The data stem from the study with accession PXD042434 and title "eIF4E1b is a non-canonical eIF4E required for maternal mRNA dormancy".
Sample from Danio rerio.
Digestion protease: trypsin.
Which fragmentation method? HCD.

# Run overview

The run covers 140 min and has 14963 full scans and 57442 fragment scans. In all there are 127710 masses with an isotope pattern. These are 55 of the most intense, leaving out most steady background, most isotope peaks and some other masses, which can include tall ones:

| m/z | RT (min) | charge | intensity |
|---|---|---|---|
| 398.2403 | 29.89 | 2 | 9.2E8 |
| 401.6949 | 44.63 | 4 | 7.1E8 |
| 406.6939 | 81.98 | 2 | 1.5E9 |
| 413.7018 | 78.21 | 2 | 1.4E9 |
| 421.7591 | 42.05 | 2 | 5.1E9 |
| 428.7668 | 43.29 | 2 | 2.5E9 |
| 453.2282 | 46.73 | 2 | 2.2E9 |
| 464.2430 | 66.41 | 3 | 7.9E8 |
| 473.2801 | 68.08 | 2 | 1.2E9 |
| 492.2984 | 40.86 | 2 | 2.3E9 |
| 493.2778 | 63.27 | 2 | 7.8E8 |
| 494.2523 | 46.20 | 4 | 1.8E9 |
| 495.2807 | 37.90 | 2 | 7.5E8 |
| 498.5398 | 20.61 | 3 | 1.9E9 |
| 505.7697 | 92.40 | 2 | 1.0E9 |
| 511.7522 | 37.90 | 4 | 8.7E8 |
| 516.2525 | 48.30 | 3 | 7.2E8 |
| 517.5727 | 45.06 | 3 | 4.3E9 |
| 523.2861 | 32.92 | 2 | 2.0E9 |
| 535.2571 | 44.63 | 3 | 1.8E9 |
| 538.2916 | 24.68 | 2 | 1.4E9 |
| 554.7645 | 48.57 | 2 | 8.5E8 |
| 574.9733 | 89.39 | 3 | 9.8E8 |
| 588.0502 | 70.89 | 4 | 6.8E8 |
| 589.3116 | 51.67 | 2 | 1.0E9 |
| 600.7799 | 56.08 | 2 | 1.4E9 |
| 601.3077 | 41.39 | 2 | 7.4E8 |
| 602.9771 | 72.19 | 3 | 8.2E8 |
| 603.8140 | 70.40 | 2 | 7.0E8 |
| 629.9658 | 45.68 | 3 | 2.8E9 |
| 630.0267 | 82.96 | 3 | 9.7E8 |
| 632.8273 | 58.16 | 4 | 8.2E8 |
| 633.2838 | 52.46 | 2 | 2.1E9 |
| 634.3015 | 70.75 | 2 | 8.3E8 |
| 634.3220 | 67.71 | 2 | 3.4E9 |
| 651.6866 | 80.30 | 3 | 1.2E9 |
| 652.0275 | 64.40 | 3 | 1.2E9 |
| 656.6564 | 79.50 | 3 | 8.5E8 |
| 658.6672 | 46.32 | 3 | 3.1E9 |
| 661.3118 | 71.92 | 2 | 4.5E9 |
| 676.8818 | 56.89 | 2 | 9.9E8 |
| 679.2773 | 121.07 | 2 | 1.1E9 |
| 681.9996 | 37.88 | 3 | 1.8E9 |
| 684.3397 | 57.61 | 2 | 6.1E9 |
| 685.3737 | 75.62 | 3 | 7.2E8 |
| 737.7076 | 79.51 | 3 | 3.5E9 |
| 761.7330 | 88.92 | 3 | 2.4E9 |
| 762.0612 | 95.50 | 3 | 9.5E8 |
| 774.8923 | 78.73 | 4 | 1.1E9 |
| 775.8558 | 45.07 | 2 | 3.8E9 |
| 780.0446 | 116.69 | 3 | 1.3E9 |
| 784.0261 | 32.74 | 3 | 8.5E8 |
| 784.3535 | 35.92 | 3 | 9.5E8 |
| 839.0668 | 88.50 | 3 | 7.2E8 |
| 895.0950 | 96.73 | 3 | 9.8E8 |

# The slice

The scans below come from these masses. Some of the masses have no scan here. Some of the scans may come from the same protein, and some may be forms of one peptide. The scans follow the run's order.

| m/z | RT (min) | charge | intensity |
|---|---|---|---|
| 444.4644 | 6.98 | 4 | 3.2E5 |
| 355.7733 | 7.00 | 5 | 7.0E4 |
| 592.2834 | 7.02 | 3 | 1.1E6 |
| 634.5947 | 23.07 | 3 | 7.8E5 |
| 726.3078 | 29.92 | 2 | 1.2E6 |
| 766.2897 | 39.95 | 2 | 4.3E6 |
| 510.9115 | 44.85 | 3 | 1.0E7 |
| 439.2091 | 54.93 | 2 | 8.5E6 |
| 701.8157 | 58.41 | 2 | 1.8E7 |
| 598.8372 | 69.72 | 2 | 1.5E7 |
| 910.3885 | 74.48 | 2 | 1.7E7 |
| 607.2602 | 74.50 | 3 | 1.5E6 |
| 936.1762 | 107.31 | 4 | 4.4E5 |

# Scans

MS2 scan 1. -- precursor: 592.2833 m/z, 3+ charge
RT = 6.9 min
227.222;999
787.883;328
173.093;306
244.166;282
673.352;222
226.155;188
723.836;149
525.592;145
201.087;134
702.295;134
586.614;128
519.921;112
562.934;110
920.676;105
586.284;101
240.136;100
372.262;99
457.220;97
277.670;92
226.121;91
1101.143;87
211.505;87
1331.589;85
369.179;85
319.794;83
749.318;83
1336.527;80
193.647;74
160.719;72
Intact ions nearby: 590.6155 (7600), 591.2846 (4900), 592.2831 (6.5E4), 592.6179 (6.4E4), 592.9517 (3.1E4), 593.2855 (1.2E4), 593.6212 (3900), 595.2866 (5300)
Explained peaks:
  173.093 a(2)
  201.087 b(2)
  226.155 y(2)-H2O
  244.166 y(2)
  372.262 y(3)
  457.220 y(8)-H2O++
  525.592 y(13)+++
  586.284 prec-H2O+++
  586.614 prec-NH3+++
  673.352 y(6)
  702.295 b(12)++
  723.836 y(12)++
  787.883 y(13)++
Leading candidate: AEKEEKEEEGEDKPK
Probability: 90%

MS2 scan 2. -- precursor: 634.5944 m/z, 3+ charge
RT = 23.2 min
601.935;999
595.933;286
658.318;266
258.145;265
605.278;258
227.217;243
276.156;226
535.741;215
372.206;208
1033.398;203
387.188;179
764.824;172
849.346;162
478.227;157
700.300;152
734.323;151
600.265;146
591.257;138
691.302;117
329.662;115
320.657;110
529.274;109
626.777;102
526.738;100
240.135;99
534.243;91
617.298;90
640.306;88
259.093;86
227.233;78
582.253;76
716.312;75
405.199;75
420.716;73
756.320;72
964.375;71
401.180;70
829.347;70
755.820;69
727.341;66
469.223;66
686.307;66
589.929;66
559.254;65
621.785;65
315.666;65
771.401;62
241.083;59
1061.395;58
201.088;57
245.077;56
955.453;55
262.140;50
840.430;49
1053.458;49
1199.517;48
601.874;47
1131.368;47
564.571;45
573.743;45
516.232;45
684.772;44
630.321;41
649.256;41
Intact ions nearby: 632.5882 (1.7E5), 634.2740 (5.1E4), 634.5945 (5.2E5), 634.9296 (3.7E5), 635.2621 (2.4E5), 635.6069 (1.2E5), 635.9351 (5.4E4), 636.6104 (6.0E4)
Explained peaks:
  201.088 int EA
  241.083 int EE-H2O
  245.077 int DE
  258.145 y(2)-H2O
  259.093 int EE
  276.156 y(2)
  320.657 b(5)-H2O++
  329.662 b(5)++
  387.188 y(3)-H2O
  401.180 b(3)
  405.199 y(3)
  420.716 b(7)-H3PO4++
  478.227 b(8)-H3PO4++
  516.232 y(4)-H2O
  529.274 b(4)
  534.243 y(4)
  535.741 b(9)-H3PO4++
  573.743 y(10)-H3PO4++
  600.265 b(10)-H3PO4++
  601.935 prec-H3PO4+++
  605.278 y(5)
  630.321 a(5)
  640.306 b(5)-H2O
  649.256 b(10)++
  658.318 b(5)
  684.772 b(11)++
  700.300 b(12)-H3PO4++
  716.312 y(6)-H2O
  734.323 y(6)
  764.824 b(13)-H3PO4++
  771.401 b(6)
  829.347 b(14)-H3PO4++
  840.430 b(7)-H3PO4
  849.346 y(7)
  955.453 b(8)-H3PO4
  964.375 y(8)
  1033.398 y(9)-H3PO4
  1131.368 y(9)
  1199.517 b(10)-H3PO4
Leading candidate: ERDKEIS(ph)DDEAEEEK
Probability: 99%

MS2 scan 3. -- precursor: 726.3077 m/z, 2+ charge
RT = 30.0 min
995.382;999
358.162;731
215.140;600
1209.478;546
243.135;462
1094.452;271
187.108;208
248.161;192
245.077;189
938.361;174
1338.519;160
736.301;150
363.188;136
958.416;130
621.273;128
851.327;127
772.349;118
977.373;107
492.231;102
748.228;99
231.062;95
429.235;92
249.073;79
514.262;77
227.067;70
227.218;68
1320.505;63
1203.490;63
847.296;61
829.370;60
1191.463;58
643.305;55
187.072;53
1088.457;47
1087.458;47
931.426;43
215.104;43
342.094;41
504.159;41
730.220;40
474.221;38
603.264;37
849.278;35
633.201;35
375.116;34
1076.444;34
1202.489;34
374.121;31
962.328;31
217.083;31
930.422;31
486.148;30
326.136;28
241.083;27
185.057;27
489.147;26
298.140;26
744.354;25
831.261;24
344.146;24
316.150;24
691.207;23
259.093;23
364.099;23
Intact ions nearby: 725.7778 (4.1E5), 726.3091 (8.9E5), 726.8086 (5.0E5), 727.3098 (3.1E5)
Explained peaks:
  187.108 int DV-CO
  215.104 int DV
  215.140 a(2)
  217.083 int DT
  227.067 int ED-H2O
  231.062 int DD
  241.083 int EE-H2O
  243.135 b(2)
  245.077 int ED
  248.161 y(2)
  259.093 int EE
  326.136 int EDV-H2O
  344.146 int EDV
  358.162 b(3)
  363.188 y(3)
  374.121 int DEE
  375.116 int GSDD
  474.221 y(4)-H2O
  489.147 int DDEE
  492.231 y(4)
  603.264 y(5)-H2O
  621.273 y(5)
  736.301 y(6)
  851.327 y(7)
  938.361 y(8)
  977.373 y(9)-H2O
  995.382 y(9)
  1076.444 y(10)-H2O
  1094.452 y(10)
  1191.463 y(11)-H2O
  1209.478 y(11)
  1320.505 y(12)-H2O
  1338.519 y(12)
Leading candidate: IEDVGSDDEEDTK
Probability: 99%

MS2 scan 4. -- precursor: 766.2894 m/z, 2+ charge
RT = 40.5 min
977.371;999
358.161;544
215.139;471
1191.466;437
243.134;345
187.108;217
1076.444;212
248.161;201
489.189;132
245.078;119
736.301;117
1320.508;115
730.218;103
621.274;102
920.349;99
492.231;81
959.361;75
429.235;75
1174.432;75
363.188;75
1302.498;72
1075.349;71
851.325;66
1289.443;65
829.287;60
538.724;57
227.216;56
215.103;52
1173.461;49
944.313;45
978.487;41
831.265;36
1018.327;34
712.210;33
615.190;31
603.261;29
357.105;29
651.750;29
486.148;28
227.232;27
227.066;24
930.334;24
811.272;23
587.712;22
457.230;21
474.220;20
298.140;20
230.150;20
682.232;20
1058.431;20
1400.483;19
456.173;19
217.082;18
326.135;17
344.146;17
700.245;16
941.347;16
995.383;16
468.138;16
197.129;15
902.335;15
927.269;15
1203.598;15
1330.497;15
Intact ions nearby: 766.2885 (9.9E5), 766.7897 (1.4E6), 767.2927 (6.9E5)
Relative to scan 3, this peptide measures about 79.96 Da heavier. Recurring here: scan 3's b(2), b(3), y(2), y(3), y(4), y(5), y(6) and y(7). Moved by the same mass: that scan's y(8) to 1018.327, y(9) to 1075.349, y(11) to 1289.443.
Explained peaks:
  187.108 int DV-CO
  215.103 int DV
  215.139 a(2)
  217.082 int DT
  227.066 int ED-H2O
  230.150 y(2)-H2O
  243.134 b(2)
  245.078 int ED
  248.161 y(2)
  326.135 int EDV-H2O
  344.146 int EDV
  358.161 b(3)
  363.188 y(3)
  429.235 a(4)
  457.230 b(4)
  474.220 y(4)-H2O
  489.189 y(9)-H3PO4++
  492.231 y(4)
  538.724 y(10)-H3PO4++
  587.712 y(10)++
  603.261 y(5)-H2O
  621.274 y(5)
  736.301 y(6)
  851.325 y(7)
  920.349 y(8)-H3PO4
  977.371 y(9)-H3PO4
  1018.327 y(8)
  1075.349 y(9)
  1076.444 y(10)-H3PO4
  1191.466 y(11)-H3PO4
  1289.443 y(11)
  1320.508 y(12)-H3PO4
  1400.483 y(12)-H2O
Leading candidate: IEDVGS(ph)DDEEDTK
Probability: 99%

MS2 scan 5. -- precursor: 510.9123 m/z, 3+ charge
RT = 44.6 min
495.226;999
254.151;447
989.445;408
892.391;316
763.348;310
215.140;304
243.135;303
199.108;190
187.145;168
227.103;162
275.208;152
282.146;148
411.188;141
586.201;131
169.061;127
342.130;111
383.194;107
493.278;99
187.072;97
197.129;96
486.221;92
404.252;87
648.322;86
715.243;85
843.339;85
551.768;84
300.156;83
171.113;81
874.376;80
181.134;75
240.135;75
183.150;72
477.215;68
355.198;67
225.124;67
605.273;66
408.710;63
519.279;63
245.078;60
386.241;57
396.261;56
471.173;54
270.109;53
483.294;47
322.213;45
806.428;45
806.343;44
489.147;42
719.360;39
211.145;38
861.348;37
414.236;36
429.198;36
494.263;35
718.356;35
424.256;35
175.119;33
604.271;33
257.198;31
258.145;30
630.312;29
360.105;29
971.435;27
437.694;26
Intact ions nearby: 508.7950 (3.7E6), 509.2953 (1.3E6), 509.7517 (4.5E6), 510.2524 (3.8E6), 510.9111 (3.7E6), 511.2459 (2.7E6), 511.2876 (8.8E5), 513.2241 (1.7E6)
Explained peaks:
  169.061 b(2)-H2O
  171.113 int GL
  183.150 int LP-CO
  187.072 b(2)
  199.108 int PE-CO
  211.145 int LP
  215.140 int LE-CO
  225.124 int LE-H2O
  227.103 int PE
  240.135 int EK-H2O
  243.135 int LE
  245.078 int ED
  257.198 y(2)-H2O
  258.145 int EK
  275.208 y(2)
  282.146 b(3)-H2O
  300.156 b(3)
  342.130 int PED
  360.105 int DED
  386.241 y(3)-H2O
  404.252 y(3)
  411.188 b(4)-H2O
  429.198 b(4)
  437.694 y(7)-H2O++
  471.173 int PEDE
  486.221 y(8)-H2O++
  489.147 int EDED
  495.226 y(8)++
  519.279 y(4)
  551.768 y(9)++
  586.201 int PEDED
  630.312 y(5)-H2O
  648.322 y(5)
  715.243 int PEDEDE
  763.348 y(6)
  874.376 y(7)-H2O
  892.391 y(7)
  971.435 y(8)-H2O
  989.445 y(8)
Leading candidate: EGLELPEDEDEKK
Probability: 99%

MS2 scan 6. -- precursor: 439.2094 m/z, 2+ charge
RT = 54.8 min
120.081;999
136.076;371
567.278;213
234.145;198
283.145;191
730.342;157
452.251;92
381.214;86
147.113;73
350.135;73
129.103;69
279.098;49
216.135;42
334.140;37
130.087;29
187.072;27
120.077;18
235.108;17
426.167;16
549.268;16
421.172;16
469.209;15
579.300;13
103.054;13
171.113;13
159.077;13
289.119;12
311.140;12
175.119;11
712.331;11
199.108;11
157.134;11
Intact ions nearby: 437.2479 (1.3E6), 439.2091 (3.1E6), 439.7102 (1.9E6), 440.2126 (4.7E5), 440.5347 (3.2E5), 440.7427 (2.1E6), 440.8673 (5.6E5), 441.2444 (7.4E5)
Explained peaks:
  120.081 imm. F
  129.103 y(1)-H2O
  130.087 y(1)-NH3
  136.076 imm. Y
  147.113 y(1)
  159.077 int DA-CO
  187.072 int DA
  216.135 y(2)-H2O
  234.145 y(2)
  235.108 int FS
  279.098 int YD
  283.145 a(2)
  311.140 b(2)
  334.140 int DAF
  350.135 int YDA
  381.214 y(3)
  421.172 int DAFS
  426.167 b(3)
  452.251 y(4)
  549.268 y(5)-H2O
  567.278 y(5)
  712.331 y(6)-H2O
  730.342 y(6)
Leading candidate: FYDAFSK
Probability: 99%

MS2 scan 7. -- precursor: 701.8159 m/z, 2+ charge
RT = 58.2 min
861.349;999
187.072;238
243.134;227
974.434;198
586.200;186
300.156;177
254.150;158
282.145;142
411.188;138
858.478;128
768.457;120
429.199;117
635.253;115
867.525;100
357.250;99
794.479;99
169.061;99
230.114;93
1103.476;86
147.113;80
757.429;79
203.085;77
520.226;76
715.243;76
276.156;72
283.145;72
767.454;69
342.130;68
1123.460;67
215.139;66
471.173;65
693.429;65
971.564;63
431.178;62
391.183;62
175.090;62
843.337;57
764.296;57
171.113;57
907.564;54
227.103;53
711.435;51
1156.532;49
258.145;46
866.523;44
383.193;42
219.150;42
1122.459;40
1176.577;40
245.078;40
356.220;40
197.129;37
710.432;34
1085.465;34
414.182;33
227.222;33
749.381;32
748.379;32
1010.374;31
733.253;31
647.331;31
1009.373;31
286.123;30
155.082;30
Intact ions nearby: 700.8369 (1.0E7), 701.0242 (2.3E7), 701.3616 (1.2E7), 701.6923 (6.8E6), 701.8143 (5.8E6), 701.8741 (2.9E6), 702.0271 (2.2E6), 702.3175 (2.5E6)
Against scan 5, this peptide measures about 128.10 Da lighter. The peaks in common include scan 5's b(2), b(3) and b(4). Moved by the same mass: scan 5's y(2) to 147.113 (y(1) here), y(3) to 276.156 (y(2) here), y(4) to 391.183 (y(3) here), y(5) to 520.226 (y(4) here), y(6) to 635.253 (y(5) here).
Explained peaks:
  147.113 y(1)
  169.061 b(2)-H2O
  171.113 int GL
  187.072 b(2)
  215.139 int LE-CO
  227.103 int PE
  243.134 int LE
  245.078 int ED
  258.145 y(2)-H2O
  276.156 y(2)
  282.145 b(3)-H2O
  300.156 b(3)
  342.130 int PED
  356.220 int LEL
  391.183 y(3)
  411.188 b(4)-H2O
  429.199 b(4)
  431.178 y(7)++
  471.173 int PEDE
  520.226 y(4)
  586.200 int PEDED
  635.253 y(5)
  715.243 int PEDEDE
  764.296 y(6)
  843.337 y(7)-H2O
  861.349 y(7)
  974.434 y(8)
  1085.465 y(9)-H2O
  1103.476 y(9)
Leading candidate: EGLELPEDEDEK
Probability: 99%
Probable second peptide in the scan: MATQLTGPVM(ox)PIK [z=2] - b(2) 203.085, y(3) 357.250, y(7) 757.429, y(8) 858.478, y(9) 971.564

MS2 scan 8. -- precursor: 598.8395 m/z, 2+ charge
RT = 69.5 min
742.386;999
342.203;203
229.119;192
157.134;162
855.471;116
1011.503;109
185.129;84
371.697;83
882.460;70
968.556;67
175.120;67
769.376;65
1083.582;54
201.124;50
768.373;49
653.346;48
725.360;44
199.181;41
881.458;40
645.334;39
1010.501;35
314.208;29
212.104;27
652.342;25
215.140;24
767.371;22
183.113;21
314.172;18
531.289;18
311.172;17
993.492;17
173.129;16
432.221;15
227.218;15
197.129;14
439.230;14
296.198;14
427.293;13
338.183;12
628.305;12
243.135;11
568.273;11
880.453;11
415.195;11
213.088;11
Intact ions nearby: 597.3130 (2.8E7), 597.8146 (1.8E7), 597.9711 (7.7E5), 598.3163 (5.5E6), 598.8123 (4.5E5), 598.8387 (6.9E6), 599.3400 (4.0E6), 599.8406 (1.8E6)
Explained peaks:
  175.120 y(1)
  201.124 a(2)
  212.104 int PN
  229.119 b(2)
  311.172 int PNV
  314.208 a(3)
  342.203 b(3)
  371.697 y(6)++
  415.195 y(3)-NH3
  432.221 y(3)
  439.230 int PNVQ
  531.289 y(4)
  568.273 int PNVQE
  628.305 y(5)-NH3
  645.334 y(5)
  725.360 y(6)-NH3
  742.386 y(6)
  855.471 y(7)
  968.556 y(8)
  1083.582 y(9)
Leading candidate: IDIIPNVQER
Probability: 99%
Probable second peptide in the scan: ALELDSNLYR [z=2] - b(2) 185.129, b(3) 314.172, y(2) 338.183, y(5) 652.342, y(6) 767.371, y(7) 880.453

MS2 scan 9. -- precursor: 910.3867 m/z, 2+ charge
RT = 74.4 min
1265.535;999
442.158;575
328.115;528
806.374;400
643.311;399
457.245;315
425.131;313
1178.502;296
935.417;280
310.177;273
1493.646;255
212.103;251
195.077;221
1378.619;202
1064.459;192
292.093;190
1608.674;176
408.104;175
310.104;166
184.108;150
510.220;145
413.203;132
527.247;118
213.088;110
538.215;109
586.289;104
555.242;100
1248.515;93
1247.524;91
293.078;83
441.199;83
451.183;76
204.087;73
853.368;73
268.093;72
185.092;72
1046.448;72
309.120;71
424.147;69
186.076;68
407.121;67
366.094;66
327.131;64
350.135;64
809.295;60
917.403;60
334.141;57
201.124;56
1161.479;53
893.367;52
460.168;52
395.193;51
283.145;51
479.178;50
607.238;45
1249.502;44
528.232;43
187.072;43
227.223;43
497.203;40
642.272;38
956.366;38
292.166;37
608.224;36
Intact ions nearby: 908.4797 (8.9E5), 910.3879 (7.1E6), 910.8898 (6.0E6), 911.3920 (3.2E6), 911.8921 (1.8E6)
Explained peaks:
  184.108 a(2)
  185.092 int PD-CO
  187.072 int GE
  195.077 b(2)-NH3
  201.124 int IS
  212.103 b(2)
  213.088 int PD
  292.166 y(2)-H2O
  309.120 b(3)-H2O
  310.104 b(3)-NH3
  310.177 y(2)
  327.131 b(3)
  328.115 int PDD
  334.141 int GEF
  350.135 int EYG
  424.147 b(4)-H2O
  425.131 b(4)-NH3
  441.199 int PDDI
  442.158 b(4)
  457.245 y(3)
  460.168 int SNEE
  479.178 int EEYG
  497.203 int YGEF
  527.247 a(5)
  528.232 int PDDIS
  538.215 b(5)-NH3
  555.242 b(5)
  586.289 y(4)
  642.272 b(6)
  643.311 y(5)
  806.374 y(6)
  853.368 y(14)++
  917.403 y(7)-H2O
  935.417 y(7)
  1046.448 y(8)-H2O
  1064.459 y(8)
  1161.479 y(9)-NH3
  1178.502 y(9)
  1247.524 y(10)-H2O
  1248.515 y(10)-NH3
  1265.535 y(10)
  1378.619 y(11)
  1493.646 y(12)
  1608.674 y(13)
Leading candidate: NPDDISNEEYGEFYK
Probability: 99%

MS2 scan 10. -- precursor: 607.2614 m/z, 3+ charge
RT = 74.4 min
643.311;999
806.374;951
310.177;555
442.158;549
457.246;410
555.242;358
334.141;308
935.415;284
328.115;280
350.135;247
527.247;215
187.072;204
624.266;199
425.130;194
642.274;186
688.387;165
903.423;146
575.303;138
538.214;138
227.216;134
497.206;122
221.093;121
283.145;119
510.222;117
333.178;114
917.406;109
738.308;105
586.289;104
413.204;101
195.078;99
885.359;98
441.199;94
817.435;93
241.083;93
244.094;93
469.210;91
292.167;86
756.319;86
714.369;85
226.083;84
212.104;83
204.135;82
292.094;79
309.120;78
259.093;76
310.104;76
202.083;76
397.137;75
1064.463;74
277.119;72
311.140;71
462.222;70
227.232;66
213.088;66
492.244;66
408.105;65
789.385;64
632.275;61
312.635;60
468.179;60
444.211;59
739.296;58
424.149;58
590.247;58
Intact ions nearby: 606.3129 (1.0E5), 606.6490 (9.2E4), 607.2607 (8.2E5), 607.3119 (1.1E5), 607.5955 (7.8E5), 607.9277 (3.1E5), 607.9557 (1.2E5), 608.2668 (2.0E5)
The same neutral mass as scan 9, in a different charge state and at about the same time. The peaks in common include scan 9's b(6), y(2), y(3), y(4), y(5), y(6), y(7) and y(8).
Explained peaks:
  187.072 int GE
  195.078 b(2)-NH3
  202.083 int SN
  212.104 b(2)
  213.088 int PD
  221.093 int YG
  226.083 int NE-H2O
  241.083 int EE-H2O
  244.094 int NE
  259.093 int EE
  277.119 int EF
  283.145 int FY-CO
  292.167 y(2)-H2O
  309.120 b(3)-H2O
  310.104 b(3)-NH3
  310.177 y(2)
  311.140 int FY
  328.115 int PDD
  334.141 int GEF
  350.135 int EYG
  424.149 b(4)-H2O
  425.130 b(4)-NH3
  441.199 int PDDI
  442.158 b(4)
  444.211 int ISNE
  457.246 y(3)
  497.206 int YGEF
  527.247 a(5)
  538.214 b(5)-NH3
  555.242 b(5)
  586.289 y(4)
  624.266 b(6)-H2O
  642.274 b(6)
  643.311 y(5)
  738.308 b(7)-H2O
  739.296 b(7)-NH3
  756.319 b(7)
  806.374 y(6)
  885.359 b(8)
  917.406 y(7)-H2O
  935.415 y(7)
  1064.463 y(8)
Leading candidate: NPDDISNEEYGEFYK
Probability: 99%

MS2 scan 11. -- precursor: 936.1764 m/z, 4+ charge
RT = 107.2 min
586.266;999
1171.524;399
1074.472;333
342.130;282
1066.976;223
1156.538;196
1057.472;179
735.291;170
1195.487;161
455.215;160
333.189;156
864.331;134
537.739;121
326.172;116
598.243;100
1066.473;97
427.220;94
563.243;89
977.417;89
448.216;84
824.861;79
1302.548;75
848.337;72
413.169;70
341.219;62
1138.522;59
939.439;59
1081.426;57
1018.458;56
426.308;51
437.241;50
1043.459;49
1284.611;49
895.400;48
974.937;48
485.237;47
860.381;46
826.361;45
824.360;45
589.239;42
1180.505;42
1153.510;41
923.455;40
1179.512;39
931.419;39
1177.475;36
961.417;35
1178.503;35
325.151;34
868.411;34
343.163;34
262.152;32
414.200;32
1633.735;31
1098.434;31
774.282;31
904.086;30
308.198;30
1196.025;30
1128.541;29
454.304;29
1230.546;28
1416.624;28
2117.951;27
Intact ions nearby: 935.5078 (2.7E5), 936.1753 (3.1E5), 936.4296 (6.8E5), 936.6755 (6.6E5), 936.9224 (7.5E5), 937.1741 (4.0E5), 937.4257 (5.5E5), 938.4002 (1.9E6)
Explained peaks:
  262.152 y(2)
  308.198 int IPP
  326.172 int PVE
  333.189 y(3)
  341.219 b(4)
  343.163 int PSSA
  414.200 int PSSAA
  426.308 a(5)
  437.241 int PPLE
  448.216 y(4)
  454.304 b(5)
  455.215 int PVEE
  485.237 int PSSAAA
  537.739 y(10)++
  563.243 y(5)
  586.266 y(11)++
  735.291 y(7)
  824.360 y(15)++
  824.861 y(15)++ M+1
  864.331 y(8)
  895.400 y(17)++
  977.417 y(9)
  1057.472 b(10)
  1066.473 y(21)++
  1066.976 y(21)++ M+1
  1074.472 y(10)
  1128.541 a(11)
  1138.522 b(11)-H2O
  1153.510 y(11)-H2O
  1156.538 b(11)
  1171.524 y(11)
  1284.611 y(12)
Leading candidate: LGLGIDEDEDVPVEEPSSAAAPEDIPPLEGDDDASR plus a sodium ion in place of a proton (+21.982 Da), site not determined
Probability: 40%

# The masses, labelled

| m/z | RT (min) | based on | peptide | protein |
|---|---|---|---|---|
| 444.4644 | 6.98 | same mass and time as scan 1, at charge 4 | AEKEEKEEEGEDKPK | hsp90ab1 |
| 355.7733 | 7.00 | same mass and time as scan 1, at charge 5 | AEKEEKEEEGEDKPK | hsp90ab1 |
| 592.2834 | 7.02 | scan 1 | AEKEEKEEEGEDKPK | hsp90ab1 |
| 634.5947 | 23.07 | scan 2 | ERDKEIS(ph)DDEAEEEK | hsp90ab1 |
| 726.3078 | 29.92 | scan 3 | IEDVGSDDEEDTK | hsp90ab1 |
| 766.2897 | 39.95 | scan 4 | IEDVGS(ph)DDEEDTK | hsp90ab1 |
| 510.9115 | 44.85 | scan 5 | EGLELPEDEDEKK | hsp90ab1 |
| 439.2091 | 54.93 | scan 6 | FYDAFSK | hsp90ab1 |
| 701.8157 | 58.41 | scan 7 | EGLELPEDEDEK | hsp90ab1 |
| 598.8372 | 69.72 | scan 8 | IDIIPNVQER | hsp90ab1 |
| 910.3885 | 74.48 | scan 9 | NPDDISNEEYGEFYK | hsp90ab1 |
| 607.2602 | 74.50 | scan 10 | NPDDISNEEYGEFYK | hsp90ab1 |
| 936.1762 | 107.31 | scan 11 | LGLGIDEDEDVPVEEPSSAAAPEDIPPLEGDDDASR + a sodium ion in place of a proton (+21.982 Da) (site open) (only a guess) | hsp90ab1, if the peptide is right |

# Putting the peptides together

- Scans 1, 2, 3, 4, 5, 6, 7, 8, 9 and 10: 8 peptides of Heat shock protein HSP 90-beta (hsp90ab1, O57521). These scans cover residues 72-81, 219-261, 291-305, 428-434 and 538-550 of its 725 residues. Scan 11 may belong here too.